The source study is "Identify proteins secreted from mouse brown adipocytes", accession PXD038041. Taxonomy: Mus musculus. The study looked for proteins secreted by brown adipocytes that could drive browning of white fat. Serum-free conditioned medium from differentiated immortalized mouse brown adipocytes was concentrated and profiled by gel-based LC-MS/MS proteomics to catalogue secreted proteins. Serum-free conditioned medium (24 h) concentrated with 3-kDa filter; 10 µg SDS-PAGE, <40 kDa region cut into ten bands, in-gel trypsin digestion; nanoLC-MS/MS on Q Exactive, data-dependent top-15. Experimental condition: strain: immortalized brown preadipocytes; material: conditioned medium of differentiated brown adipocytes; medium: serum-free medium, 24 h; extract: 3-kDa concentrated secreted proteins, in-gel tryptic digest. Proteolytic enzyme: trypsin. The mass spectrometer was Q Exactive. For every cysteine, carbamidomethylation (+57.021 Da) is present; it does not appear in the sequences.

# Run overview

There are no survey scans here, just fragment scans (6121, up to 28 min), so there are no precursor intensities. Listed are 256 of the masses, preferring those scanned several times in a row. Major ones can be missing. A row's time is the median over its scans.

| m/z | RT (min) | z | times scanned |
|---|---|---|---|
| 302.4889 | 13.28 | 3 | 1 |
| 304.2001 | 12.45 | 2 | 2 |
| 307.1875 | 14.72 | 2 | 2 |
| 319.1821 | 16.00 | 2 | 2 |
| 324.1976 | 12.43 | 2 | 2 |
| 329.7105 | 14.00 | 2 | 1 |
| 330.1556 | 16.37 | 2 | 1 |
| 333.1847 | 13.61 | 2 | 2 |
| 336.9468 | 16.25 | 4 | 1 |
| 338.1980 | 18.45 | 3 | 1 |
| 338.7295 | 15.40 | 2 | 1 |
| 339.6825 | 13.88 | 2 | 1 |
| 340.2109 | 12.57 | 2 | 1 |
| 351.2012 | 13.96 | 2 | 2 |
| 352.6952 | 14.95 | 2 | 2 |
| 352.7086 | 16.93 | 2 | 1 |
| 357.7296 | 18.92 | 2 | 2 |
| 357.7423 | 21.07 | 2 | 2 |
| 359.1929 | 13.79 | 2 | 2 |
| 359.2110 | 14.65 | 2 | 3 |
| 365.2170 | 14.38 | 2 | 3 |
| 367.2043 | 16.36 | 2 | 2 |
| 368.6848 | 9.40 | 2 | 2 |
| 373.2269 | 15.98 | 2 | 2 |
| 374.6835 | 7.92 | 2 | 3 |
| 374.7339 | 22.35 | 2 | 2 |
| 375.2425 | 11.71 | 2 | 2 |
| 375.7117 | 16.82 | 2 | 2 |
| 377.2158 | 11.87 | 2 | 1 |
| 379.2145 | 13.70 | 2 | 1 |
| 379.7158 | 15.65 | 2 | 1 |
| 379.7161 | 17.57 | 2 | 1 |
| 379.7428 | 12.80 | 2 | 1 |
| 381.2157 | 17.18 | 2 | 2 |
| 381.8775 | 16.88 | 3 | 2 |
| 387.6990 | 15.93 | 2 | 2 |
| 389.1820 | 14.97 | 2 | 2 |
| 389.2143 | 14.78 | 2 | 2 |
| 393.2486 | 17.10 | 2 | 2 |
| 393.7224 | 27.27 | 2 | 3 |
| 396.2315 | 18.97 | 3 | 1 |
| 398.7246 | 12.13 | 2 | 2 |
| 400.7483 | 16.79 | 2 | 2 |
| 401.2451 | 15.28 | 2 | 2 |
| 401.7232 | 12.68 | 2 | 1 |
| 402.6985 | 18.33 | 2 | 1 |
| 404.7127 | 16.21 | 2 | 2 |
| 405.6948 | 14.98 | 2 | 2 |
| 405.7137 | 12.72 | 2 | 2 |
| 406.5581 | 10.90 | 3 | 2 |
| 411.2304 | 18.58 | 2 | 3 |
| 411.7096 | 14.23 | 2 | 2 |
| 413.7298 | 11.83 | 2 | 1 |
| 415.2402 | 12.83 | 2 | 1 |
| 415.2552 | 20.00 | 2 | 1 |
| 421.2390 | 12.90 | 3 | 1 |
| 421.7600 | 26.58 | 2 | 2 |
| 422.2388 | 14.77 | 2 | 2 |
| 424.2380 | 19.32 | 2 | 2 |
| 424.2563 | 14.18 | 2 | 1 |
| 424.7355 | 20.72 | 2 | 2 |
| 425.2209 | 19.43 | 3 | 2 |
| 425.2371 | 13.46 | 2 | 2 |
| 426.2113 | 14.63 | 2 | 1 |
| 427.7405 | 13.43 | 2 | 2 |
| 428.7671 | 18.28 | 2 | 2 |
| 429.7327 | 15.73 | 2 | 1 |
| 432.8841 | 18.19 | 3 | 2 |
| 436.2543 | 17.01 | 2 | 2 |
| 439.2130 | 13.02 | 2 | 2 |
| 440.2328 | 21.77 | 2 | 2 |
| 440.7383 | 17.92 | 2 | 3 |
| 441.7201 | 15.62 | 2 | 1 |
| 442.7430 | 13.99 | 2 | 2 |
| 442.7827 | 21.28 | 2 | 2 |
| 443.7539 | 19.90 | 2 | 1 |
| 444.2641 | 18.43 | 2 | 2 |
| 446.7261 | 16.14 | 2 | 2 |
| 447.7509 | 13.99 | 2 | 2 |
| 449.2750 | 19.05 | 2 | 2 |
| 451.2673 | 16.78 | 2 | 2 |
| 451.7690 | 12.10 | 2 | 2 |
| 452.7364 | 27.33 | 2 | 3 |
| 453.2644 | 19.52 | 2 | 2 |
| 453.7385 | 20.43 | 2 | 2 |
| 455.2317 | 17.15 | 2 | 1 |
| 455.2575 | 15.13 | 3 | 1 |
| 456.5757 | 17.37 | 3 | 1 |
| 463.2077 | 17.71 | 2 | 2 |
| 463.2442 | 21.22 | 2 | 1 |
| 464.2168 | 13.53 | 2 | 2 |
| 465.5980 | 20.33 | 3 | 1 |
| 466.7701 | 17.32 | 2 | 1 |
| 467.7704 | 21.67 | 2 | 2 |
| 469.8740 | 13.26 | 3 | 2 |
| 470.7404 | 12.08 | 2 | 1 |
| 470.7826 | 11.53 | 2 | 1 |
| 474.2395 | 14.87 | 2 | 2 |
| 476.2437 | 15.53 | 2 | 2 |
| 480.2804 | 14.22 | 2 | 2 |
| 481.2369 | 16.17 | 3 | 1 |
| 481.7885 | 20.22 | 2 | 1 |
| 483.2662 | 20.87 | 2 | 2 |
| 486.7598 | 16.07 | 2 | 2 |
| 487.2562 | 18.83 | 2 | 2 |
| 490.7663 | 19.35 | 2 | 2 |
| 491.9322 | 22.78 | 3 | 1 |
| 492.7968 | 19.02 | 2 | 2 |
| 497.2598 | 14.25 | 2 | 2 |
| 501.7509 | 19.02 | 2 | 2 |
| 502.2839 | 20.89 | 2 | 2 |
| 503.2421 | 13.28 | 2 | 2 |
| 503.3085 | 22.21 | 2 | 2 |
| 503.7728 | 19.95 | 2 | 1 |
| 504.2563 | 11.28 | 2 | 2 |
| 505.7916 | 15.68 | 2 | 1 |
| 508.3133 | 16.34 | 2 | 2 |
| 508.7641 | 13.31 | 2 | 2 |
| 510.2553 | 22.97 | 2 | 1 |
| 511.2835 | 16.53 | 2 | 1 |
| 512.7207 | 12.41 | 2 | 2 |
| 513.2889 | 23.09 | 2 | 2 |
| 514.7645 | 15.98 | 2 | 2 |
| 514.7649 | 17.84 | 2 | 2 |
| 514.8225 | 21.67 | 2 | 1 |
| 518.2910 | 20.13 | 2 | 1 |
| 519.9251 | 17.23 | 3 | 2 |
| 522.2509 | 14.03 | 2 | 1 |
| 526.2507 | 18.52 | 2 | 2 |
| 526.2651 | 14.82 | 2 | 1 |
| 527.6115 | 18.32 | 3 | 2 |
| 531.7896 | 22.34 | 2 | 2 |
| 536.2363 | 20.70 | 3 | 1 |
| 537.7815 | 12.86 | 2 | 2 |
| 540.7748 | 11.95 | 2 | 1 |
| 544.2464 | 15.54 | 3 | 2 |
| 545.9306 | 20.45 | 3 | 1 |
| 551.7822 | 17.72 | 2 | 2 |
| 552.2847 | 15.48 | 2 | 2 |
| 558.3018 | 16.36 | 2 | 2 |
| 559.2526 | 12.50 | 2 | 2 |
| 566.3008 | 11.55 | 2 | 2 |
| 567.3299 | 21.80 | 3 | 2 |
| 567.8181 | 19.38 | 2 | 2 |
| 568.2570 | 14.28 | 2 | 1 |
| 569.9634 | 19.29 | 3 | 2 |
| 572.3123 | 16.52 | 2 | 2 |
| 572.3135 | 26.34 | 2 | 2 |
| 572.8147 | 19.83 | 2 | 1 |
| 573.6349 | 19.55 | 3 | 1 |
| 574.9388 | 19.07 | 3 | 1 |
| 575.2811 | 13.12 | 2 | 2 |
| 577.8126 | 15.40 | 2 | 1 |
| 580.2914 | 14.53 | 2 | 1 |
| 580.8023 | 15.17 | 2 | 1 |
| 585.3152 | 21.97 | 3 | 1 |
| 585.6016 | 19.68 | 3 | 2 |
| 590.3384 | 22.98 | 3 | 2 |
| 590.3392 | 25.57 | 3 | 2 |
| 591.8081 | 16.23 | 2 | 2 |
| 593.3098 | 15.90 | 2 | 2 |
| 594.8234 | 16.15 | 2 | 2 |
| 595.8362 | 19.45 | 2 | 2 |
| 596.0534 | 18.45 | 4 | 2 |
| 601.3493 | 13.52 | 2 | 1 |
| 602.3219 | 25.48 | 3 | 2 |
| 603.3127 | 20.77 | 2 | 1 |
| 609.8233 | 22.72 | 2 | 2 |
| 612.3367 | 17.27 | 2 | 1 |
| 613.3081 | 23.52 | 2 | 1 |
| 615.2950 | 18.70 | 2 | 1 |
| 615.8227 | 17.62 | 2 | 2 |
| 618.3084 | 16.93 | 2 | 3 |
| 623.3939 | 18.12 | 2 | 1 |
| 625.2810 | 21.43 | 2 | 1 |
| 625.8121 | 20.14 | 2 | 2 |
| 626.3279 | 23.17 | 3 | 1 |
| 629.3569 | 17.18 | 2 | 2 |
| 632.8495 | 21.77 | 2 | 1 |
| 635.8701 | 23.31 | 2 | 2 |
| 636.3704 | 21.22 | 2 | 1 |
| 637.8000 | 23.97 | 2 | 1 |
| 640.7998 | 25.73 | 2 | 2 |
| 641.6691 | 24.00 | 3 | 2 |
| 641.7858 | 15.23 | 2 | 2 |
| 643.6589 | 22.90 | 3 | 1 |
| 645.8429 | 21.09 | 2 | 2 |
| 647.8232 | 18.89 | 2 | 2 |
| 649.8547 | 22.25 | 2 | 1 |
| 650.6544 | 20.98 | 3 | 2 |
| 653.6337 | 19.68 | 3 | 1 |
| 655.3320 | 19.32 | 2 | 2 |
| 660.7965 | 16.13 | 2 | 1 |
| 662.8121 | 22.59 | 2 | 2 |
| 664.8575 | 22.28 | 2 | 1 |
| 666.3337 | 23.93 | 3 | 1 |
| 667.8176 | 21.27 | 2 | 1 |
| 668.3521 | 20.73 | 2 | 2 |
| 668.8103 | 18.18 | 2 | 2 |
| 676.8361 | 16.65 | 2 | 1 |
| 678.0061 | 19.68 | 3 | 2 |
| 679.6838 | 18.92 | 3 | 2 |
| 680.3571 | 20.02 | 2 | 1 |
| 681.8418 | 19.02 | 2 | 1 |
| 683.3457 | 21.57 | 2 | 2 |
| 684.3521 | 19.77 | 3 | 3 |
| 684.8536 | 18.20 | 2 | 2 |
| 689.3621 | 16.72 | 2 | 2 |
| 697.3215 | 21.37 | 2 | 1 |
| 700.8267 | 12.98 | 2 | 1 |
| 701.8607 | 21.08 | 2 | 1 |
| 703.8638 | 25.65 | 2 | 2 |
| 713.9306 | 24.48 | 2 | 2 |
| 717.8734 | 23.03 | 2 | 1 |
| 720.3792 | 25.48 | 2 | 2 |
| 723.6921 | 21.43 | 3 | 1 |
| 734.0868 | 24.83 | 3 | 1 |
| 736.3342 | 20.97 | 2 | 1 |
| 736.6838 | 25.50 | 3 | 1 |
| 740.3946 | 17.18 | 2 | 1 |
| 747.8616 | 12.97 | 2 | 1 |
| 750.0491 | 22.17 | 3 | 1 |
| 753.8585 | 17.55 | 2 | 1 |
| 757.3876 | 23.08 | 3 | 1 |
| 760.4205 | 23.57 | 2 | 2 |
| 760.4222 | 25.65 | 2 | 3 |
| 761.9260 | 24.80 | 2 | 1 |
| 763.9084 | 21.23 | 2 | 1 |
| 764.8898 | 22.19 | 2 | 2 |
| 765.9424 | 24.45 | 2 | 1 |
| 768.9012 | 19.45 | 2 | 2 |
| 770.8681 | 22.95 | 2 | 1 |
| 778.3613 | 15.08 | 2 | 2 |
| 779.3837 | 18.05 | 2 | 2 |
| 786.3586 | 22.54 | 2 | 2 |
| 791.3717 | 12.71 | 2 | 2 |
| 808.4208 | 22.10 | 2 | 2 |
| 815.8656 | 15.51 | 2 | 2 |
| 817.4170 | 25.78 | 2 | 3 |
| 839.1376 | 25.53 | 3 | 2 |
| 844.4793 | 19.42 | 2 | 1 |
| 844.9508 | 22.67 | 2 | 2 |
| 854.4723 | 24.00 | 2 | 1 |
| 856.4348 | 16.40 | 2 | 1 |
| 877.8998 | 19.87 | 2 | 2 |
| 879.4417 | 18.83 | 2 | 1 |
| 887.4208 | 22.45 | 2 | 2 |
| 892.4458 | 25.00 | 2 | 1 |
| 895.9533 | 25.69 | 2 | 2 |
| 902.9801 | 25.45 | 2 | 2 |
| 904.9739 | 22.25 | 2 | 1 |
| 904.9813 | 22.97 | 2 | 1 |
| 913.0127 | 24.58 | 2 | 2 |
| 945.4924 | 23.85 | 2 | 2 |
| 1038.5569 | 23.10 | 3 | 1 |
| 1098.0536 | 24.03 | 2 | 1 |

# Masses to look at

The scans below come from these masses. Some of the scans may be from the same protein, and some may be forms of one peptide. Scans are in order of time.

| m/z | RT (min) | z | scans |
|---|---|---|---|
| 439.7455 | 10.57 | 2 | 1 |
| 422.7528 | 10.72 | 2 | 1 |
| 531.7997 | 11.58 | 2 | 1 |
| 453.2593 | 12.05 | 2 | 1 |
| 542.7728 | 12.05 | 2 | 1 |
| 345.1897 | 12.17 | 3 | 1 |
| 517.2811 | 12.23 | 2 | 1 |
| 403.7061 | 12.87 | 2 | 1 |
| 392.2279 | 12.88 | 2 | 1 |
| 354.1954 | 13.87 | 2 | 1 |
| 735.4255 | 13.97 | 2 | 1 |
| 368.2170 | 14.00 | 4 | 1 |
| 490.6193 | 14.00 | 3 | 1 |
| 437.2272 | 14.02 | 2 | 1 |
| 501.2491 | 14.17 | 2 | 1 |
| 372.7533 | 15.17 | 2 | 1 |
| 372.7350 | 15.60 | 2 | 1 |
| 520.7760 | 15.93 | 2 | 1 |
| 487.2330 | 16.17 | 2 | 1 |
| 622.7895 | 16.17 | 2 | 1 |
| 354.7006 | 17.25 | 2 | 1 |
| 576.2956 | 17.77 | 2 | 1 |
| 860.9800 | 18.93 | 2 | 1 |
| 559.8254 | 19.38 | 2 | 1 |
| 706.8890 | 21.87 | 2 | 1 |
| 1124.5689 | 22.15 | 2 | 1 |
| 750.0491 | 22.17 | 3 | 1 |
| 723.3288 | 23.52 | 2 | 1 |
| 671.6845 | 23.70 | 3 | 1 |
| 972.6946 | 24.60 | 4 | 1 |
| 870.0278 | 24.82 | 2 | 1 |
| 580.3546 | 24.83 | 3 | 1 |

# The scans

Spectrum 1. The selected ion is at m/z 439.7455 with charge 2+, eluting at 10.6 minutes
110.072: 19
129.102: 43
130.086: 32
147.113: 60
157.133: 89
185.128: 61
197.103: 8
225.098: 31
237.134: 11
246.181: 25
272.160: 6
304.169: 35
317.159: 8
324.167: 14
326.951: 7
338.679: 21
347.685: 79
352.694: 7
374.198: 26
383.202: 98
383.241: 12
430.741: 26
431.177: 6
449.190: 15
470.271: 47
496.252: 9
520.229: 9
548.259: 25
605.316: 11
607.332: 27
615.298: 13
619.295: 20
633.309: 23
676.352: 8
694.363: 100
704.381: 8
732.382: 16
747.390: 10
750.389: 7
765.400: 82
Candidates:
1) IASHSHVK (99%)
Interpreted peaks: 147.113 [y1 +K], 246.181 [y2 +V], 383.241 [y3 +H], 470.271 [y4 +S], 607.332 [y5 +H], 304.169 [y5²⁺], 694.363 [y6 +S], 347.685 [y6²⁺], 765.400 [y7 +A], 383.202 [y7²⁺], 185.128 [b2 +IA], 272.160 [b3 +S], 496.252 [b5 +HS], 633.309 [b6 +H], 317.159 [b6²⁺], 732.382 [b7 +V], 129.102 [y1-H2O], 130.086 [y1-NH3], 676.352 [y6-H2O], 338.679 [y6-H2O²⁺], 747.390 [y7-H2O], 374.198 [y7-H2O²⁺], 615.298 [b6-H2O], 157.133 [a2], 605.316 [a6], 704.381 [a7], 430.741 [precursor-H2O²⁺], 197.103 [internal-SH-CO], 225.098 [internal-SH], 237.134 [internal-HV], 324.167 [internal-SHV], 449.190 [internal-SHSH], 110.072 [Imm-H]

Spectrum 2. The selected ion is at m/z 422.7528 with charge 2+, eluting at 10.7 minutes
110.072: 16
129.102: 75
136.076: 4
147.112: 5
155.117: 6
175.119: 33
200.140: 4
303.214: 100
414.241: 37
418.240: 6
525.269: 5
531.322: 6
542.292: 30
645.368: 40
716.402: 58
Candidates:
1) KANLDKR (99%)
Interpreted peaks: 175.119 [y1 +R], 303.214 [y2 +K], 418.240 [y3 +D], 531.322 [y4 +L], 645.368 [y5 +N], 716.402 [y6 +A], 200.140 [b2 +KA], 542.292 [b5 +NLD], 525.269 [b5-NH3], 414.241 [precursor-NH3²⁺]

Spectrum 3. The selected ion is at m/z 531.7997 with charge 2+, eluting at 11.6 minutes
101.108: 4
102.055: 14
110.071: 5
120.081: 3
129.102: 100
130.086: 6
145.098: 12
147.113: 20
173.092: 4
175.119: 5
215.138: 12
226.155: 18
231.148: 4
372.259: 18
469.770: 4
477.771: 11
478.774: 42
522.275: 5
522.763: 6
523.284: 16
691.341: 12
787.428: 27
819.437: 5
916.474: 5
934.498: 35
Candidates:
1) KFAESQPKK (98%)
Interpreted peaks: 147.113 [y1 +K], 372.259 [y3 +PK], 787.428 [y7], 934.498 [y8 +F], 691.341 [b6], 129.102 [y1-H2O], 130.086 [y1-NH3], 101.108 [a1], 523.284 [precursor-NH3²⁺], 102.055 [Imm-E], 120.081 [Imm-F]

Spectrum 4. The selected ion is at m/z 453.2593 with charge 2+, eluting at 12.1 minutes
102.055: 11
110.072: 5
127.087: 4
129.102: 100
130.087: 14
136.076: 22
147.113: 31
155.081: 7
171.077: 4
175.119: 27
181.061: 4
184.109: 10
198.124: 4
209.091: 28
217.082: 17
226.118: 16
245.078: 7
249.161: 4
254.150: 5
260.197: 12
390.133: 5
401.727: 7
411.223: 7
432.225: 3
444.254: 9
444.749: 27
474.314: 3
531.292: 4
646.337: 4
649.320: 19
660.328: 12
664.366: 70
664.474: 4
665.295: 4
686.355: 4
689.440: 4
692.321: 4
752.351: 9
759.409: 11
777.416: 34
Candidates:
1) KKPEFEK (40%)
2) KKEEMLK (15%)
The evidence is split between these peptides.
Interpreted peaks under the best match: 147.113 [y1 +K], 649.320 [y5], 777.416 [y6 +K], 759.409 [b6], 129.102 [y1-H2O], 130.087 [y1-NH3], 444.254 [precursor-H2O²⁺], 444.749 [precursor-NH3²⁺], 102.055 [Imm-E]

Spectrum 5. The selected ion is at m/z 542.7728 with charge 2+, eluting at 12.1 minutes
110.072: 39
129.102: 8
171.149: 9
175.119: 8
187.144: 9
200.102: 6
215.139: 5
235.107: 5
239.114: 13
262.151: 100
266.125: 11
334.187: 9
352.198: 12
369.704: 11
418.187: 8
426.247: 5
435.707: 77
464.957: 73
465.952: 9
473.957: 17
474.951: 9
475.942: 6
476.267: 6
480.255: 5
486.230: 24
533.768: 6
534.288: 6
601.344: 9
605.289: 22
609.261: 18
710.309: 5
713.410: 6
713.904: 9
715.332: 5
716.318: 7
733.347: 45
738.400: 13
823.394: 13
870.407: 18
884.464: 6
Candidates:
1) ITHQEVDSR (99%)
Interpreted peaks: 175.119 [y1 +R], 262.151 [y2 +S], 605.289 [y5 +EVD], 733.347 [y6 +Q], 870.407 [y7 +H], 435.707 [y7²⁺], 486.230 [y8²⁺ +T], 215.139 [b2 +IT], 352.198 [b3 +H], 480.255 [b4 +Q], 823.394 [b7 +EVD], 715.332 [y6-H2O], 716.318 [y6-NH3], 334.187 [b3-H2O], 187.144 [a2], 533.768 [precursor-H2O²⁺], 239.114 [internal-TH], 266.125 [internal-HQ], 110.072 [Imm-H]

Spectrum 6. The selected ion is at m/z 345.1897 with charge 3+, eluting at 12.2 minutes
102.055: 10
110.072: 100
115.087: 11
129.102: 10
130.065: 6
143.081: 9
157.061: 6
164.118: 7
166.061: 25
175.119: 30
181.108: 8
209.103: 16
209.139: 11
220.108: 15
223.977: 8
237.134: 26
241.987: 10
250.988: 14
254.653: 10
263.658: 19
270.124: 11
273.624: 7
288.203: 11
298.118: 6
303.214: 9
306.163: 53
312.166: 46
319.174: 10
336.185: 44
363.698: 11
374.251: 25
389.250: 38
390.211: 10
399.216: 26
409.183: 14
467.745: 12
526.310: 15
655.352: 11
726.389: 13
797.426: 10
Candidates:
1) VHAAEHTLR (99%)
Interpreted peaks: 175.119 [y1 +R], 288.203 [y2 +L], 389.250 [y3 +T], 526.310 [y4 +H], 263.658 [y4²⁺], 655.352 [y5 +E], 726.389 [y6 +A], 363.698 [y6²⁺], 797.426 [y7 +A], 399.216 [y7²⁺], 467.745 [y8²⁺ +H], 312.166 [y8³⁺], 237.134 [b2 +VH], 254.653 [y4-H2O²⁺], 319.174 [y5-H2O²⁺], 390.211 [y7-H2O²⁺], 209.139 [a2], 115.087 [internal-AA-CO], 143.081 [internal-AA], 181.108 [internal-HA-CO], 209.103 [internal-HA], 409.183 [internal-HAAE], 102.055 [Imm-E], 110.072 [Imm-H]

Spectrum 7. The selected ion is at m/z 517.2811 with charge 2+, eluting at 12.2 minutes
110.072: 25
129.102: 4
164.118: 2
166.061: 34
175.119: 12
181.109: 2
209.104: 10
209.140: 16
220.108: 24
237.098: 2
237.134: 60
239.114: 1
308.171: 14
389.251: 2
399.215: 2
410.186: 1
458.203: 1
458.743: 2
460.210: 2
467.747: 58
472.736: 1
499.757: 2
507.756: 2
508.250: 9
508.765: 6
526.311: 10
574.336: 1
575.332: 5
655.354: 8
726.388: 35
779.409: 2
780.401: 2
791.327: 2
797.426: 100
Same neutral mass as scan 6, in a different charge state and at about the same time. The peaks in common include scan 6's y1, y3, y4, y5, y6, y7, y7²⁺ and y8²⁺.
Candidates:
1) VHAAEHTLR (99%)
Interpreted peaks: 175.119 [y1 +R], 389.251 [y3 +TL], 526.311 [y4 +H], 655.354 [y5 +E], 726.388 [y6 +A], 797.426 [y7 +A], 399.215 [y7²⁺], 467.747 [y8²⁺ +H], 237.134 [b2 +VH], 308.171 [b3 +A], 508.250 [b5 +AE], 779.409 [y7-H2O], 780.401 [y7-NH3], 458.743 [y8-H2O²⁺], 209.140 [a2], 508.765 [precursor-NH3²⁺], 181.109 [internal-HA-CO], 209.104 [internal-HA], 239.114 [internal-HT], 110.072 [Imm-H]

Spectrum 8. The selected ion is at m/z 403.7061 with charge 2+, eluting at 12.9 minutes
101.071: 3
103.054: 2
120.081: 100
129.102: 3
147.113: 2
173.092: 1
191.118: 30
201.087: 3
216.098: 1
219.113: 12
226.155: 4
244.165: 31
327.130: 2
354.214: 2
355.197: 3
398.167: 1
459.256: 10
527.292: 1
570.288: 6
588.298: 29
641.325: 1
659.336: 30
Candidates:
1) FAESQPK (99%)
Interpreted peaks: 147.113 [y1 +K], 244.165 [y2 +P], 459.256 [y4 +SQ], 588.298 [y5 +E], 659.336 [y6 +A], 219.113 [b2 +FA], 129.102 [y1-H2O], 226.155 [y2-H2O], 354.214 [y3-H2O], 355.197 [y3-NH3], 570.288 [y5-H2O], 641.325 [y6-H2O], 191.118 [a2], 173.092 [internal-AE-CO], 201.087 [internal-AE], 216.098 [internal-SQ], 101.071 [Imm-Q], 120.081 [Imm-F]

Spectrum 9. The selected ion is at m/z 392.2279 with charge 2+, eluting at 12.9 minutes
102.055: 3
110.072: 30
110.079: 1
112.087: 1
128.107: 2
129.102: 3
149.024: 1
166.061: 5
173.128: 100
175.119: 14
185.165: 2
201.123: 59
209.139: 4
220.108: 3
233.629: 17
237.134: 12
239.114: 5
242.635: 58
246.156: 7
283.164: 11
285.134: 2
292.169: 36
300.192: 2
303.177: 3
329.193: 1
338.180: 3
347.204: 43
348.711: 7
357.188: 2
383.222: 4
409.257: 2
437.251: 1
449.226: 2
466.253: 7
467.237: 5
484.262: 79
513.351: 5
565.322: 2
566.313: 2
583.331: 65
Candidates:
1) SLVHTAR (99%)
Interpreted peaks: 175.119 [y1 +R], 246.156 [y2 +A], 347.204 [y3 +T], 484.262 [y4 +H], 242.635 [y4²⁺], 583.331 [y5 +V], 292.169 [y5²⁺], 348.711 [y6²⁺ +L], 201.123 [b2 +SL], 300.192 [b3 +V], 437.251 [b4 +H], 329.193 [y3-H2O], 466.253 [y4-H2O], 467.237 [y4-NH3], 233.629 [y4-H2O²⁺], 565.322 [y5-H2O], 283.164 [y5-H2O²⁺], 173.128 [a2], 409.257 [a4], 383.222 [precursor-H2O²⁺], 209.139 [internal-VH-CO], 237.134 [internal-VH], 239.114 [internal-HT], 338.180 [internal-VHT], 110.072 [Imm-H], 112.087 [Imm-R-NH3]

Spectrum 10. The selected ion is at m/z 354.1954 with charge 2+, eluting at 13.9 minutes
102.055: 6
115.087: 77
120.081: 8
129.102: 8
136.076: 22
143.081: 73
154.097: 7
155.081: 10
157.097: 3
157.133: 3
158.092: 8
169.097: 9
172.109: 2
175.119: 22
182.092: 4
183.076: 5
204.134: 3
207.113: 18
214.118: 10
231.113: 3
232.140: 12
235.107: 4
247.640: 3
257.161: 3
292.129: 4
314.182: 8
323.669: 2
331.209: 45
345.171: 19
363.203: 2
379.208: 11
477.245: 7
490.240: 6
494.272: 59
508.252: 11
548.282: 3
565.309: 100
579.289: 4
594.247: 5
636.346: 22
Candidates:
1) AAAYGVR (99%)
Interpreted peaks: 175.119 [y1 +R], 331.209 [y3 +GV], 494.272 [y4 +Y], 247.640 [y4²⁺], 565.309 [y5 +A], 636.346 [y6 +A], 143.081 [b2 +AA], 214.118 [b3 +A], 158.092 [y1-NH3], 257.161 [y2-NH3], 314.182 [y3-NH3], 477.245 [y4-NH3], 548.282 [y5-NH3], 115.087 [a2], 129.102 [internal-GV-CO], 157.097 [internal-GV], 207.113 [internal-AY-CO], 235.107 [internal-AY], 292.129 [internal-AYG], 136.076 [Imm-Y]

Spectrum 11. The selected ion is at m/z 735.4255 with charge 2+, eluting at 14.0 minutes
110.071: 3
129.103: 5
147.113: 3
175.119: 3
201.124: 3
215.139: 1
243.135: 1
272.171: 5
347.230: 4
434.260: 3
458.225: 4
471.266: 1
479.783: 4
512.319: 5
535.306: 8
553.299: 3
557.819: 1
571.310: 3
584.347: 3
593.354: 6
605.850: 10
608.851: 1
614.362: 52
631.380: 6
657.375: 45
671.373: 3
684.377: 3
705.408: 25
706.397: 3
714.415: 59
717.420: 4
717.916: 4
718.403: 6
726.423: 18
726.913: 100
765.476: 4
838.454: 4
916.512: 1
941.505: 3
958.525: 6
Candidates:
1) LELRPRPHQAPR (99%)
Interpreted peaks: 175.119 [y1 +R], 272.171 [y2 +P], 471.266 [y4 +QA], 958.525 [y8], 557.819 [y9²⁺ +R], 614.362 [y10²⁺ +L], 243.135 [b2 +LE], 512.319 [b4 +LR], 765.476 [b6 +PR], 941.505 [y8-NH3], 605.850 [y10-NH3²⁺], 215.139 [a2], 726.423 [precursor-H2O²⁺], 726.913 [precursor-NH3²⁺], 110.071 [Imm-H]

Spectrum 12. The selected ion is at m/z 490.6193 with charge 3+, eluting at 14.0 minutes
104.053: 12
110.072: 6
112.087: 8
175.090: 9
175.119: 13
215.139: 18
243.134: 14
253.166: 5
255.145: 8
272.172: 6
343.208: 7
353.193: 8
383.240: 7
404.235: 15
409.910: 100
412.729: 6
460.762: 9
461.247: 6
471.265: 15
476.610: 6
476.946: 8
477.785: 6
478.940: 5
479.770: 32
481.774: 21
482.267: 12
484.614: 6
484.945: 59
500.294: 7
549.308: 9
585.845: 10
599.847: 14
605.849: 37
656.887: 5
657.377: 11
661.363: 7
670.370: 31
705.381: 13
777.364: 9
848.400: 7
The same neutral mass as scan 11, in a different charge state and at about the same time. Recurring here: scan 11's b2, y1, y2 and y4.
Candidates:
1) LELRPRPHQAPR (99%)
Interpreted peaks: 175.119 [y1 +R], 272.172 [y2 +P], 343.208 [y3 +A], 471.265 [y4 +Q], 705.381 [y6 +PH], 353.193 [y6²⁺], 479.770 [y8²⁺ +PR], 409.910 [y10³⁺ +LR], 243.134 [b2 +LE], 383.240 [b6²⁺], 500.294 [b8²⁺ +PH], 599.847 [b10²⁺ +QA], 255.145 [y2-NH3], 549.308 [y9-NH3²⁺], 605.849 [y10-NH3²⁺], 670.370 [y11-NH3²⁺], 215.139 [a2], 484.614 [precursor-H2O³⁺], 484.945 [precursor-NH3³⁺], 110.072 [Imm-H], 112.087 [Imm-R-NH3]

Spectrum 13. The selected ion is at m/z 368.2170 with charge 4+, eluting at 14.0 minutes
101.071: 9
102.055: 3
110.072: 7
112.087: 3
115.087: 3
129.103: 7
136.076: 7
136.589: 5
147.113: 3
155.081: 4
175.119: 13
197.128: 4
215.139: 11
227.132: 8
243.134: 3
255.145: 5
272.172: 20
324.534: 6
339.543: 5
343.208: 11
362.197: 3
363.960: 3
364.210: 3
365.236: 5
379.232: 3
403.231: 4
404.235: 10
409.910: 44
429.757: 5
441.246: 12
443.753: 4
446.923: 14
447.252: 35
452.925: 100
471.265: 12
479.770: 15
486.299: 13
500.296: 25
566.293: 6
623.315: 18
The same neutral mass as scan 11, in a different charge state and at about the same time. Shared peaks include that scan's b2, y1, y2 and y4.
Candidates:
1) LELRPRPHQAPR (99%)
Interpreted peaks: 175.119 [y1 +R], 272.172 [y2 +P], 136.589 [y2²⁺], 343.208 [y3 +A], 471.265 [y4 +Q], 479.770 [y8²⁺], 409.910 [y10³⁺ +LR], 452.925 [y11³⁺ +E], 243.134 [b2 +LE], 500.296 [b8²⁺], 255.145 [y2-NH3], 215.139 [a2], 363.960 [precursor-NH3⁴⁺], 101.071 [Imm-Q], 102.055 [Imm-E], 110.072 [Imm-H], 112.087 [Imm-R-NH3], 364.210 [precursor-NH3⁴⁺ 13C]

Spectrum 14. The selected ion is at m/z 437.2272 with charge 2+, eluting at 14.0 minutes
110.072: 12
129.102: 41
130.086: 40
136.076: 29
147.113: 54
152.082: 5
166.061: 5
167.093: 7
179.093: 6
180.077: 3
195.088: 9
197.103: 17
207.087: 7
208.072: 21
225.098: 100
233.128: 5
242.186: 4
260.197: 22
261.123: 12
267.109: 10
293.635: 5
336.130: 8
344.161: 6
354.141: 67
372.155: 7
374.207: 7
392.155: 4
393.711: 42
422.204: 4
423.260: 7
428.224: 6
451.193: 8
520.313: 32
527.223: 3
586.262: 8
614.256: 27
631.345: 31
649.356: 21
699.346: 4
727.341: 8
Candidates:
1) SHEPYLK (99%)
Interpreted peaks: 147.113 [y1 +K], 260.197 [y2 +L], 423.260 [y3 +Y], 520.313 [y4 +P], 649.356 [y5 +E], 393.711 [y6²⁺ +H], 225.098 [b2 +SH], 354.141 [b3 +E], 451.193 [b4 +P], 614.256 [b5 +Y], 727.341 [b6 +L], 129.102 [y1-H2O], 130.086 [y1-NH3], 242.186 [y2-H2O], 631.345 [y5-H2O], 207.087 [b2-H2O], 336.130 [b3-H2O], 197.103 [a2], 586.262 [a5], 699.346 [a6], 428.224 [precursor-H2O²⁺], 233.128 [internal-PY-CO], 261.123 [internal-PY], 267.109 [internal-HE], 374.207 [internal-PYL], 527.223 [internal-HEPY], 110.072 [Imm-H], 136.076 [Imm-Y]

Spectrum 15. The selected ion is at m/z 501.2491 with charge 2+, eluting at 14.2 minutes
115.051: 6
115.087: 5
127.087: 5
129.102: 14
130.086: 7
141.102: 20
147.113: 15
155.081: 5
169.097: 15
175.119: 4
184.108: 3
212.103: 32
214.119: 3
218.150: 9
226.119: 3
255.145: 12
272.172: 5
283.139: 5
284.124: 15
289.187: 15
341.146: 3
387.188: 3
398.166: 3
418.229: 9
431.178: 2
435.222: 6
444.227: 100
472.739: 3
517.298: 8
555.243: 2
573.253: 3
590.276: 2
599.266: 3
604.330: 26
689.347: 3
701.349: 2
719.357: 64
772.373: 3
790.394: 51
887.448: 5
Candidates:
1) NPAMVNEAR (70%)
Interpreted peaks: 175.119 [y1 +R], 719.357 [y6], 790.394 [y7 +A], 887.448 [y8 +P], 444.227 [y8²⁺], 212.103 [b2 +NP], 283.139 [b3 +A], 701.349 [y6-H2O], 387.188 [y7-NH3²⁺], 435.222 [y8-H2O²⁺], 184.108 [a2], 255.145 [a3], 141.102 [internal-PA-CO], 169.097 [internal-PA], 214.119 [internal-VN]

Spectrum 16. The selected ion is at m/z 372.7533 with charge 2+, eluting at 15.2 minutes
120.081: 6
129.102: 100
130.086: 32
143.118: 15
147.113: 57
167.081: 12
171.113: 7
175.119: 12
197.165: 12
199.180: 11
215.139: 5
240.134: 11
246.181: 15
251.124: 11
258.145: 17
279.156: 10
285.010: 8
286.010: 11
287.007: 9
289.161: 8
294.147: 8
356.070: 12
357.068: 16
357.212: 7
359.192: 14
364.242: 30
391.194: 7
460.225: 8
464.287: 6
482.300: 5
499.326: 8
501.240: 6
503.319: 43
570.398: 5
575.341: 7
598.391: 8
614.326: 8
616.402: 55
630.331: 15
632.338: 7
Candidates:
1) KLGSLVK (98%)
Interpreted peaks: 147.113 [y1 +K], 246.181 [y2 +V], 503.319 [y5 +GSL], 616.402 [y6 +L], 499.326 [b5], 598.391 [b6 +V], 129.102 [y1-H2O], 130.086 [y1-NH3], 215.139 [y4-NH3²⁺], 482.300 [b5-NH3], 570.398 [a6], 364.242 [precursor-NH3²⁺], 143.118 [internal-LG-CO], 171.113 [internal-LG], 240.134 [internal-LGS-H2O], 258.145 [internal-LGS], 357.212 [internal-GSLV]

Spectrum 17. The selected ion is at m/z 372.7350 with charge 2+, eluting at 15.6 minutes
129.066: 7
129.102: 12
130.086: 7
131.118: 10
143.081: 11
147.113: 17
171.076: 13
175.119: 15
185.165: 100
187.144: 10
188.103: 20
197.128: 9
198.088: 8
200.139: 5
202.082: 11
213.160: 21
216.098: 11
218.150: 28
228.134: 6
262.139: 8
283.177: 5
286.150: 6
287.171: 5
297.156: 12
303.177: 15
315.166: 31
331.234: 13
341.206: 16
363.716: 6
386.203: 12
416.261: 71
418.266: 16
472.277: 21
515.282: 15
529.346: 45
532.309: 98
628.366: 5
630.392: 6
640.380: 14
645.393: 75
Candidates:
1) VLNSLAK (99%)
Interpreted peaks: 147.113 [y1 +K], 218.150 [y2 +A], 331.234 [y3 +L], 418.266 [y4 +S], 532.309 [y5 +N], 645.393 [y6 +L], 213.160 [b2 +VL], 129.102 [y1-H2O], 130.086 [y1-NH3], 200.139 [y2-H2O], 515.282 [y5-NH3], 628.366 [y6-NH3], 185.165 [a2], 202.082 [internal-NS], 228.134 [internal-LN], 297.156 [internal-LNS-H2O], 315.166 [internal-LNS], 386.203 [internal-NSLA]

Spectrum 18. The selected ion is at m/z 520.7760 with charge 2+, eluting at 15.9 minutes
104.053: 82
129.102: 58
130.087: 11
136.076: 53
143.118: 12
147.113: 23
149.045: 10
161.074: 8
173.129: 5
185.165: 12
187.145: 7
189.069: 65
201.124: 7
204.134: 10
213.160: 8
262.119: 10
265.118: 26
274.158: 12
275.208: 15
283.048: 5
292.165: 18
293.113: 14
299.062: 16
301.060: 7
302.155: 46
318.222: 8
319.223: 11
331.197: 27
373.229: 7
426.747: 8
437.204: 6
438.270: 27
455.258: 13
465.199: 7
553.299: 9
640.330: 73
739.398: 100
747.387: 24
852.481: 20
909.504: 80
Candidates:
1) MGIVSDYKK (99%)
Interpreted peaks: 147.113 [y1 +K], 275.208 [y2 +K], 438.270 [y3 +Y], 553.299 [y4 +D], 640.330 [y5 +S], 739.398 [y6 +V], 852.481 [y7 +I], 426.747 [y7²⁺], 909.504 [y8 +G], 455.258 [y8²⁺], 189.069 [b2 +MG], 302.155 [b3 +I], 129.102 [y1-H2O], 130.087 [y1-NH3], 161.074 [a2], 274.158 [a3], 185.165 [internal-IV-CO], 213.160 [internal-IV], 292.165 [internal-YK], 465.199 [internal-VSDY], 104.053 [Imm-M], 136.076 [Imm-Y]

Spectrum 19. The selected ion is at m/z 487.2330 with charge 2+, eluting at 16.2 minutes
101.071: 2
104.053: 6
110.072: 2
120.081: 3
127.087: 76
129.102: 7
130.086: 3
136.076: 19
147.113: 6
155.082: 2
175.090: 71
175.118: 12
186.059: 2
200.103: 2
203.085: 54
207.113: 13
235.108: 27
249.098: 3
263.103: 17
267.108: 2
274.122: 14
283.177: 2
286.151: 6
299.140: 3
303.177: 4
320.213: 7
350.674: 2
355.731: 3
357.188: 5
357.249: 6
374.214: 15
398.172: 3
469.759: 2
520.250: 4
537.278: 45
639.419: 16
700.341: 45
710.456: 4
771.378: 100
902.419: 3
Candidates:
1) AMAYYAQR (99%)
Interpreted peaks: 175.118 [y1 +R], 303.177 [y2 +Q], 374.214 [y3 +A], 537.278 [y4 +Y], 700.341 [y5 +Y], 350.674 [y5²⁺], 771.378 [y6 +A], 902.419 [y7 +M], 203.085 [b2 +AM], 274.122 [b3 +A], 286.151 [y2-NH3], 357.188 [y3-NH3], 520.250 [y4-NH3], 175.090 [a2], 200.103 [internal-AQ], 207.113 [internal-AY-CO], 235.108 [internal-AY], 398.172 [internal-AYY], 101.071 [Imm-Q], 104.053 [Imm-M], 136.076 [Imm-Y]

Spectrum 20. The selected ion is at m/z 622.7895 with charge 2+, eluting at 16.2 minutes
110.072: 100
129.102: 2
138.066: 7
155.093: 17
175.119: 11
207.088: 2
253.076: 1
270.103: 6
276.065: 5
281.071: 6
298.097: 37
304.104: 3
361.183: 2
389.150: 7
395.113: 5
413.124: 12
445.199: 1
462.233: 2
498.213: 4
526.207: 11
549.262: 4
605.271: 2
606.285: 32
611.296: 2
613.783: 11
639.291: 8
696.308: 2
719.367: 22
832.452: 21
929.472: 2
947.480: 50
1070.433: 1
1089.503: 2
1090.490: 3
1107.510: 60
Candidates:
1) HCDLLGSTGER (99%)
Interpreted peaks: 175.119 [y1 +R], 361.183 [y3 +GE], 462.233 [y4 +T], 549.262 [y5 +S], 606.285 [y6 +G], 719.367 [y7 +L], 832.452 [y8 +L], 947.480 [y9 +D], 1107.510 [y10 +C], 298.097 [b2 +HC], 413.124 [b3 +D], 526.207 [b4 +L], 639.291 [b5 +L], 696.308 [b6 +G], 445.199 [y4-NH3], 929.472 [y9-H2O], 1089.503 [y10-H2O], 1090.490 [y10-NH3], 395.113 [b3-H2O], 270.103 [a2], 498.213 [a4], 611.296 [a5], 613.783 [precursor-H2O²⁺], 276.065 [internal-CD], 389.150 [internal-CDL], 110.072 [Imm-H]

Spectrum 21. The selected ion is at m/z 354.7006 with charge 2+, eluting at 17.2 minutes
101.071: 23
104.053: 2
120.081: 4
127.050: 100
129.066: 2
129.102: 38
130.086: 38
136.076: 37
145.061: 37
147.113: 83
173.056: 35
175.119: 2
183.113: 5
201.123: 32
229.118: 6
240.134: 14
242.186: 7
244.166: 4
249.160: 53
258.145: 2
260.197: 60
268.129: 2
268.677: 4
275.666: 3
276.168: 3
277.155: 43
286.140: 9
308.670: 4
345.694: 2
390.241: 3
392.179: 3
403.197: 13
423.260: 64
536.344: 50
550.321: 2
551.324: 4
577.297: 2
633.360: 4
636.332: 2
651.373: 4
Candidates: none found

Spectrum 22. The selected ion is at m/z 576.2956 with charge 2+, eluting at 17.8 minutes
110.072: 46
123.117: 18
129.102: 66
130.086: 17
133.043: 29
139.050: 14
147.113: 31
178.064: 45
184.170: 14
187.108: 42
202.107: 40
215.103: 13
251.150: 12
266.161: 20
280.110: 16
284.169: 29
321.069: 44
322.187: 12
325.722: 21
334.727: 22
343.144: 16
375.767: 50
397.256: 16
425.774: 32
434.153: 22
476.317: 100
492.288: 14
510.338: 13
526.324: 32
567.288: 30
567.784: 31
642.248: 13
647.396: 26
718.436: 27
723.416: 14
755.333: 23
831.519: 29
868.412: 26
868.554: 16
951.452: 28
Candidates:
1) CCLAHLLHK (99%)
Interpreted peaks: 147.113 [y1 +K], 284.169 [y2 +H], 397.256 [y3 +L], 510.338 [y4 +L], 647.396 [y5 +H], 718.436 [y6 +A], 831.519 [y7 +L], 321.069 [b2 +CC], 434.153 [b3 +L], 642.248 [b5 +AH], 755.333 [b6 +L], 868.412 [b7 +L], 129.102 [y1-H2O], 130.086 [y1-NH3], 266.161 [y2-H2O], 133.043 [a1], 567.288 [precursor-H2O²⁺], 567.784 [precursor-NH3²⁺], 251.150 [internal-HL], 322.187 [internal-LAH], 110.072 [Imm-H]

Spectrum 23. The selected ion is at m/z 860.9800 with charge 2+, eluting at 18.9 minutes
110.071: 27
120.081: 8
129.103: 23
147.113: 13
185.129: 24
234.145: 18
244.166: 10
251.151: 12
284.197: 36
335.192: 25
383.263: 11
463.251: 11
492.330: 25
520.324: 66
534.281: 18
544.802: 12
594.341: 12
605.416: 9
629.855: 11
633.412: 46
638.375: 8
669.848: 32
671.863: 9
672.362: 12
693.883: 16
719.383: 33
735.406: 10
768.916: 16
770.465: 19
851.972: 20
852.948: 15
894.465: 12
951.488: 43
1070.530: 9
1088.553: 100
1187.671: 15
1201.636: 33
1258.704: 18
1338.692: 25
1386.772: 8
Candidates:
1) ALVVHIHGGGFVAQTSK (99%)
Interpreted peaks: 147.113 [y1 +K], 234.145 [y2 +S], 335.192 [y3 +T], 463.251 [y4 +Q], 534.281 [y5 +A], 894.465 [y9], 951.488 [y10 +G], 1088.553 [y11 +H], 1201.636 [y12 +I], 1338.692 [y13 +H], 669.848 [y13²⁺], 719.383 [y14²⁺ +V], 768.916 [y15²⁺ +V], 185.129 [b2 +AL], 284.197 [b3 +V], 383.263 [b4 +V], 520.324 [b5 +H], 633.412 [b6 +I], 770.465 [b7 +H], 544.802 [b11²⁺], 1187.671 [b12 +V], 594.341 [b12²⁺], 1258.704 [b13 +A], 629.855 [b13²⁺], 1386.772 [b14 +Q], 693.883 [b14²⁺], 129.103 [y1-H2O], 1070.530 [y11-H2O], 735.406 [b15-H2O²⁺], 492.330 [a5], 605.416 [a6], 851.972 [precursor-H2O²⁺], 251.151 [internal-HI], 110.071 [Imm-H], 120.081 [Imm-F]

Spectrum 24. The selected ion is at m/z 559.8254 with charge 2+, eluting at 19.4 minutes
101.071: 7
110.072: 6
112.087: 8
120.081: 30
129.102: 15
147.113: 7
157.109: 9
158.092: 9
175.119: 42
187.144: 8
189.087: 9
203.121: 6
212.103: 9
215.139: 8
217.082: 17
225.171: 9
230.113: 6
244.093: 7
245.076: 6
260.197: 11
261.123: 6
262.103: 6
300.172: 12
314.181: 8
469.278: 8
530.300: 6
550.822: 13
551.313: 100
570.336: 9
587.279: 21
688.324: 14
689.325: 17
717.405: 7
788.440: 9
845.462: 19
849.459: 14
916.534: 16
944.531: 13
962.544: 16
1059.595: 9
Candidates:
1) RLSNVFAGVR (99%)
Interpreted peaks: 175.119 [y1 +R], 849.459 [y8], 962.544 [y9 +L], 570.336 [b5], 717.405 [b6 +F], 788.440 [b7 +A], 845.462 [b8 +G], 944.531 [b9 +V], 157.109 [y1-H2O], 158.092 [y1-NH3], 314.181 [y3-NH3], 916.534 [a9], 550.822 [precursor-H2O²⁺], 551.313 [precursor-NH3²⁺], 112.087 [Imm-R-NH3], 120.081 [Imm-F]

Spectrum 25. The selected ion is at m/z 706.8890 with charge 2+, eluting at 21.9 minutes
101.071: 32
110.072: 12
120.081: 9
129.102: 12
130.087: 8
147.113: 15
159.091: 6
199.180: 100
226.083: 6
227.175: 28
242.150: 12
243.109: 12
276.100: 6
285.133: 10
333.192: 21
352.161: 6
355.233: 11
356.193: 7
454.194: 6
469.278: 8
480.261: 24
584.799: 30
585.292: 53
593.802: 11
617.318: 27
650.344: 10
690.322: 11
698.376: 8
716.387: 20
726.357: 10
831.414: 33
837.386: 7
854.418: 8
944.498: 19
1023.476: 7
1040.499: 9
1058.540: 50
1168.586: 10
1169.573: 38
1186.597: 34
Candidates:
1) IIQNLDVHFWK (99%)
Interpreted peaks: 147.113 [y1 +K], 333.192 [y2 +W], 480.261 [y3 +F], 617.318 [y4 +H], 716.387 [y5 +V], 831.414 [y6 +D], 944.498 [y7 +L], 1058.540 [y8 +N], 1186.597 [y9 +Q], 593.802 [y9²⁺], 650.344 [y10²⁺ +I], 227.175 [b2 +II], 355.233 [b3 +Q], 469.278 [b4 +N], 129.102 [y1-H2O], 130.087 [y1-NH3], 1168.586 [y9-H2O], 1169.573 [y9-NH3], 584.799 [y9-H2O²⁺], 585.292 [y9-NH3²⁺], 199.180 [a2], 698.376 [precursor-NH3²⁺], 242.150 [internal-IQ], 243.109 [internal-QN], 285.133 [internal-HF], 352.161 [internal-DVH], 356.193 [internal-IQN], 101.071 [Imm-Q], 110.072 [Imm-H], 120.081 [Imm-F], 159.091 [Imm-W]

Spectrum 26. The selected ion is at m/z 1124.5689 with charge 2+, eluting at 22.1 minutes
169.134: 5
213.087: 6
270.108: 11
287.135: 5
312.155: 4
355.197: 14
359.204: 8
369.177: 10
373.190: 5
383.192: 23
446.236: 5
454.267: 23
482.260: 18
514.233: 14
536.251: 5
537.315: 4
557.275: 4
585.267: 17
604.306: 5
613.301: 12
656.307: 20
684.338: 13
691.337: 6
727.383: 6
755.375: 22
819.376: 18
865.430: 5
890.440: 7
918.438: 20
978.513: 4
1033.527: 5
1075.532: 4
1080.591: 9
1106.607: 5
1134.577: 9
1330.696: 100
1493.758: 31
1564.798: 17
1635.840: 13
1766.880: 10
Candidates:
1) VPDGIMAAYPVTTLQSSASPSR (99%)
Interpreted peaks: 359.204 [y3 +PSR], 446.236 [y4 +S], 604.306 [y6 +SA], 691.337 [y7 +S], 1033.527 [y10 +TLQ], 1134.577 [y11 +T], 1330.696 [y13 +PV], 1493.758 [y14 +Y], 1564.798 [y15 +A], 1635.840 [y16 +A], 1766.880 [y17 +M], 312.155 [b3 +VPD], 369.177 [b4 +G], 482.260 [b5 +I], 613.301 [b6 +M], 684.338 [b7 +A], 755.375 [b8 +A], 918.438 [b9 +Y], 169.134 [a2], 454.267 [a5], 727.383 [a8], 890.440 [a9], 213.087 [internal-PD], 270.108 [internal-PDG], 373.190 [internal-GIMA], 383.192 [internal-PDGI], 514.233 [internal-PDGIM], 585.267 [internal-PDGIMA]

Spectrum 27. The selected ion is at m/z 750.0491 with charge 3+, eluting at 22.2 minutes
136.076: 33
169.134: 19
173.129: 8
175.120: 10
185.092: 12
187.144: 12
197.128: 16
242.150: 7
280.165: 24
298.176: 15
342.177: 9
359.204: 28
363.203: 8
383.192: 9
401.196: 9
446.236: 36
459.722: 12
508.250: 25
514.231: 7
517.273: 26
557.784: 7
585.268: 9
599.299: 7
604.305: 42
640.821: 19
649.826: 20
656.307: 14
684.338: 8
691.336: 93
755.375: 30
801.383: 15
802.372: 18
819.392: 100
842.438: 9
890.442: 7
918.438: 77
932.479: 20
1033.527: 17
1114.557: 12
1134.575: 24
Same neutral mass as scan 26, in a different charge state and at about the same time. Recurring here: scan 26's b8, b9, y3, y4, y6, y7, y10 and y11.
Candidates:
1) VPDGIMAAYPVTTLQSSASPSR (99%)
Interpreted peaks: 175.120 [y1 +R], 359.204 [y3 +PS], 446.236 [y4 +S], 517.273 [y5 +A], 604.305 [y6 +S], 691.336 [y7 +S], 819.392 [y8 +Q], 932.479 [y9 +L], 1033.527 [y10 +T], 1134.575 [y11 +T], 197.128 [b2 +VP], 684.338 [b7], 755.375 [b8 +A], 918.438 [b9 +Y], 1114.557 [b11 +PV], 342.177 [y3-NH3], 801.383 [y8-H2O], 802.372 [y8-NH3], 401.196 [y8-H2O²⁺], 169.134 [a2], 890.442 [a9], 185.092 [internal-SP], 242.150 [internal-LQ], 280.165 [internal-PVT-H2O], 298.176 [internal-PVT], 383.192 [internal-PDGI], 514.231 [internal-PDGIM], 585.268 [internal-PDGIMA], 136.076 [Imm-Y]

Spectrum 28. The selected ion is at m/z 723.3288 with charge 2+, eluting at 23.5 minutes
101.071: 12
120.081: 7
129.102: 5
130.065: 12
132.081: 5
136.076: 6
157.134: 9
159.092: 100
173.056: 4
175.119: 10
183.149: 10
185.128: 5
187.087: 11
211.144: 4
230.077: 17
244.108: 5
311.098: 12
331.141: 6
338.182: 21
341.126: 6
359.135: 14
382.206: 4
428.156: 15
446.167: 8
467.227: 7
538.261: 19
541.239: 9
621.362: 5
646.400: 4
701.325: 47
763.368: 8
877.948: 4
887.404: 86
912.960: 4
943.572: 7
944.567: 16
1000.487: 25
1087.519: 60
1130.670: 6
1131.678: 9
Candidates:
1) DGWSLWYAEYR (99%)
Interpreted peaks: 175.119 [y1 +R], 338.182 [y2 +Y], 467.227 [y3 +E], 538.261 [y4 +A], 701.325 [y5 +Y], 887.404 [y6 +W], 1000.487 [y7 +L], 1087.519 [y8 +S], 173.056 [b2 +DG], 359.135 [b3 +W], 446.167 [b4 +S], 341.126 [b3-H2O], 428.156 [b4-H2O], 541.239 [b5-H2O], 331.141 [a3], 244.108 [internal-GW], 136.076 [Imm-Y], 159.092 [Imm-W]

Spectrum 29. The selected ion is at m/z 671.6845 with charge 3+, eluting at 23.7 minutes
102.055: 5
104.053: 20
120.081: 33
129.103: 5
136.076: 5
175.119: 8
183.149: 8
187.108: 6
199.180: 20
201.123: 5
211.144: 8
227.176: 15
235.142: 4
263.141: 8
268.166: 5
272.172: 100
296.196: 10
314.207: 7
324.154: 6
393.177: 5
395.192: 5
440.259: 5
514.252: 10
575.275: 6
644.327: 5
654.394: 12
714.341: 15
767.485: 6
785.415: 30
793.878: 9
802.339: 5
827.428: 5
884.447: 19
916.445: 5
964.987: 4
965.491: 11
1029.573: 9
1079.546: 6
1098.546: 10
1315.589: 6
Candidates:
1) LLSLPPEAFEMPLTSDPR (90%)
Interpreted peaks: 175.119 [y1 +R], 272.172 [y2 +P], 575.275 [y5 +TSD], 785.415 [y7 +PL], 793.878 [y14²⁺], 227.176 [b2 +LL], 314.207 [b3 +S], 514.252 [y9-H2O²⁺], 296.196 [b3-H2O], 199.180 [a2], 183.149 [internal-LP-CO], 201.123 [internal-LS], 211.144 [internal-LP], 324.154 [internal-PPE], 395.192 [internal-PPEA], 102.055 [Imm-E], 104.053 [Imm-M], 120.081 [Imm-F]

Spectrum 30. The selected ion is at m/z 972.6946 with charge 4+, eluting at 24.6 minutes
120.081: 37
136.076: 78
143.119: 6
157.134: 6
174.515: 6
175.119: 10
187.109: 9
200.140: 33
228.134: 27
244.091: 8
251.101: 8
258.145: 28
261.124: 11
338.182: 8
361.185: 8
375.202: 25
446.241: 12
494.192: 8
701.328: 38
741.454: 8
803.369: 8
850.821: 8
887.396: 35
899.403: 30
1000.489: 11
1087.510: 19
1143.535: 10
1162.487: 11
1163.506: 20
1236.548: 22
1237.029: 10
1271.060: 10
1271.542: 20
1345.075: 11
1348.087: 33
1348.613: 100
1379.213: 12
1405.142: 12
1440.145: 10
Against scan 28, this peptide measures about 2442.11 Da heavier. The peaks in common include scan 28's y1, y2, y5, y6, y7 and y8.
Candidates:
1) YSNEDTLSVALPYFWEHFDKDGWSLWYAEYR (90%)
Interpreted peaks: 175.119 [y1 +R], 338.182 [y2 +Y], 701.328 [y5 +YAE], 887.396 [y6 +W], 1000.489 [y7 +L], 1087.510 [y8 +S], 1348.087 [y20²⁺], 1440.145 [y22²⁺ +AL], 251.101 [b2 +YS], 494.192 [b4 +NE], 261.124 [y4-NH3²⁺], 1271.060 [b21-NH3²⁺], 187.109 [internal-SV], 244.091 [internal-NE], 258.145 [internal-SVA], 120.081 [Imm-F], 136.076 [Imm-Y]

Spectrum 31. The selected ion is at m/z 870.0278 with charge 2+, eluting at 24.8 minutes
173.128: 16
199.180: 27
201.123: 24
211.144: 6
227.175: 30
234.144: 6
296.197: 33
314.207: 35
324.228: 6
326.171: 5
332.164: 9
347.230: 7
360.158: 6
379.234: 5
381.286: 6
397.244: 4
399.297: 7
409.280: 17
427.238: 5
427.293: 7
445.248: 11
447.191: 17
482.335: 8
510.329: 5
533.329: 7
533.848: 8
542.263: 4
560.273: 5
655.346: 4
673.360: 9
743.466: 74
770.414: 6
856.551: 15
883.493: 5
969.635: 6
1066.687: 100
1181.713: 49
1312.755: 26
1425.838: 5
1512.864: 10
Candidates:
1) LLSLMDPLLPLSVLSK (99%)
Interpreted peaks: 234.144 [y2 +SK], 347.230 [y3 +L], 533.329 [y5 +SV], 743.466 [y7 +PL], 856.551 [y8 +L], 969.635 [y9 +L], 1066.687 [y10 +P], 533.848 [y10²⁺], 1181.713 [y11 +D], 1312.755 [y12 +M], 1425.838 [y13 +L], 1512.864 [y14 +S], 227.175 [b2 +LL], 314.207 [b3 +S], 427.293 [b4 +L], 673.360 [b6 +MD], 770.414 [b7 +P], 883.493 [b8 +L], 296.197 [b3-H2O], 409.280 [b4-H2O], 655.346 [b6-H2O], 199.180 [a2], 399.297 [a4], 173.128 [internal-LS-CO], 201.123 [internal-LS], 211.144 [internal-PL], 324.228 [internal-PLL], 326.171 [internal-DPL], 332.164 [internal-SLM], 360.158 [internal-LMD], 397.244 [internal-PLSV], 445.248 [internal-LSLM], 447.191 [internal-SLMD], 510.329 [internal-PLSVL]

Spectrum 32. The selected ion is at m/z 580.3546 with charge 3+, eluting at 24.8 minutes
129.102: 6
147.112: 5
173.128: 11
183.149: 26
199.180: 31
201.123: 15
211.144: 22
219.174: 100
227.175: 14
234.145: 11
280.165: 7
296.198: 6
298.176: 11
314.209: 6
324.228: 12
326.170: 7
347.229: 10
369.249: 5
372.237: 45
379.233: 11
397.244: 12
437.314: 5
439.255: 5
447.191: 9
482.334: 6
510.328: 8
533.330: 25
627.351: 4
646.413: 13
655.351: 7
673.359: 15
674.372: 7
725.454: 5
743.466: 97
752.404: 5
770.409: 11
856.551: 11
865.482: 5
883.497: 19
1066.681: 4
The same neutral mass as scan 31, at another charge and at about the same time. The peaks in common include that scan's b7, b8, y2, y3, y5, y7, y8 and y10.
Candidates:
1) LLSLMDPLLPLSVLSK (99%)
Interpreted peaks: 147.112 [y1 +K], 234.145 [y2 +S], 347.229 [y3 +L], 533.330 [y5 +SV], 646.413 [y6 +L], 743.466 [y7 +P], 372.237 [y7²⁺], 856.551 [y8 +L], 1066.681 [y10 +PL], 227.175 [b2 +LL], 314.209 [b3 +S], 673.359 [b6 +LMD], 770.409 [b7 +P], 883.497 [b8 +L], 129.102 [y1-H2O], 725.454 [y7-H2O], 296.198 [b3-H2O], 655.351 [b6-H2O], 752.404 [b7-H2O], 865.482 [b8-H2O], 199.180 [a2], 173.128 [internal-LS-CO], 183.149 [internal-PL-CO], 201.123 [internal-LS], 211.144 [internal-PL], 280.165 [internal-PLS-H2O], 298.176 [internal-PLS], 324.228 [internal-PLL], 326.170 [internal-DPL], 397.244 [internal-PLSV], 437.314 [internal-LLPL], 439.255 [internal-DPLL], 447.191 [internal-SLMD], 510.328 [internal-PLSVL]

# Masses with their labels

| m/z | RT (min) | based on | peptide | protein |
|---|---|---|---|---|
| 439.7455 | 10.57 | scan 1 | IASHSHVK | Ruvbl1 |
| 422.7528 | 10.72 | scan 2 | KANLDKR | Bzw2 |
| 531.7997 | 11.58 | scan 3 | KFAESQPKK | Eef1g |
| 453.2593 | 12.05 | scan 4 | KKPEFEK (only a guess) | - |
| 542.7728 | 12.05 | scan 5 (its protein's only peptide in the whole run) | ITHQEVDSR | Setd7 (rests on one peptide) |
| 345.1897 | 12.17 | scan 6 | VHAAEHTLR | Uba5 |
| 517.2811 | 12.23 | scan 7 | VHAAEHTLR | Uba5 |
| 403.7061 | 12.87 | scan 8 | FAESQPK | Eef1g |
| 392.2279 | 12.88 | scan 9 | SLVHTAR | Lipe |
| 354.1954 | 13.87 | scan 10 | AAAYGVR | Lipe |
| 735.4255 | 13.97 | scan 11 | LELRPRPHQAPR | Lipe |
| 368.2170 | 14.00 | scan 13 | LELRPRPHQAPR | Lipe |
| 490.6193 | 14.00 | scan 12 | LELRPRPHQAPR | Lipe |
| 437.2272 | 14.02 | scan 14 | SHEPYLK | Lipe |
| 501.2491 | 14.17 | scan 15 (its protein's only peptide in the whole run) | NPAMVNEAR (uncertain) | Mthfr, if the peptide is right (rests on one peptide) |
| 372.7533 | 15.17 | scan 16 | KLGSLVK | Brox |
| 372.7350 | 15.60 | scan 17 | VLNSLAK | Lipe |
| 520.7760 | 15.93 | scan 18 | MGIVSDYKK | Uba5 |
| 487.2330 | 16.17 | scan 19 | AMAYYAQR | Lipe |
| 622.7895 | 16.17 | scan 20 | HCDLLGSTGER | Lipe |
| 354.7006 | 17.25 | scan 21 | unknown | - |
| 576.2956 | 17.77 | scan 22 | CCLAHLLHK | Lipe |
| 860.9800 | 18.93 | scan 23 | ALVVHIHGGGFVAQTSK | Lipe |
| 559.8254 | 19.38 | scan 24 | RLSNVFAGVR | Lipe |
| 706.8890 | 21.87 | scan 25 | IIQNLDVHFWK | Lipe |
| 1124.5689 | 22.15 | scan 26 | VPDGIMAAYPVTTLQSSASPSR | Lipe |
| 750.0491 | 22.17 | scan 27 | VPDGIMAAYPVTTLQSSASPSR | Lipe |
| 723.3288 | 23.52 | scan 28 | DGWSLWYAEYR | Eef1g |
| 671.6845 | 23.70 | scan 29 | LLSLPPEAFEMPLTSDPR | Lipe |
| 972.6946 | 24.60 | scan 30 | YSNEDTLSVALPYFWEHFDKDGWSLWYAEYR | Eef1g |
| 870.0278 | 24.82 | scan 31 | LLSLMDPLLPLSVLSK | Lipe |
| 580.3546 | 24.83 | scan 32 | LLSLMDPLLPLSVLSK | Lipe |

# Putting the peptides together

- Scans 3, 8, 28 and 30: 4 peptides of Elongation factor 1-gamma (Eef1g, Q9D8N0). These scans cover residues 220-228 and 297-327 of its 437 residues.
- Scans 6, 7 and 18: 2 peptides of Ubiquitin-like modifier-activating enzyme 5 (Uba5, Q8VE47). These scans cover residues 60-68 and 126-134 of its 403 residues.
- Scans 9, 10, 11, 12, 13, 14, 17, 19, 20, 22, 23, 24, 25, 26, 27, 29, 31 and 32: 14 peptides of Hormone-sensitive lipase (Lipe, P54310). These scans cover residues 32-41, 74-89, 123-130, 229-239, 266-283, 317-323, 329-340, 343-366, 406-416 and 436-480 of its 759 residues.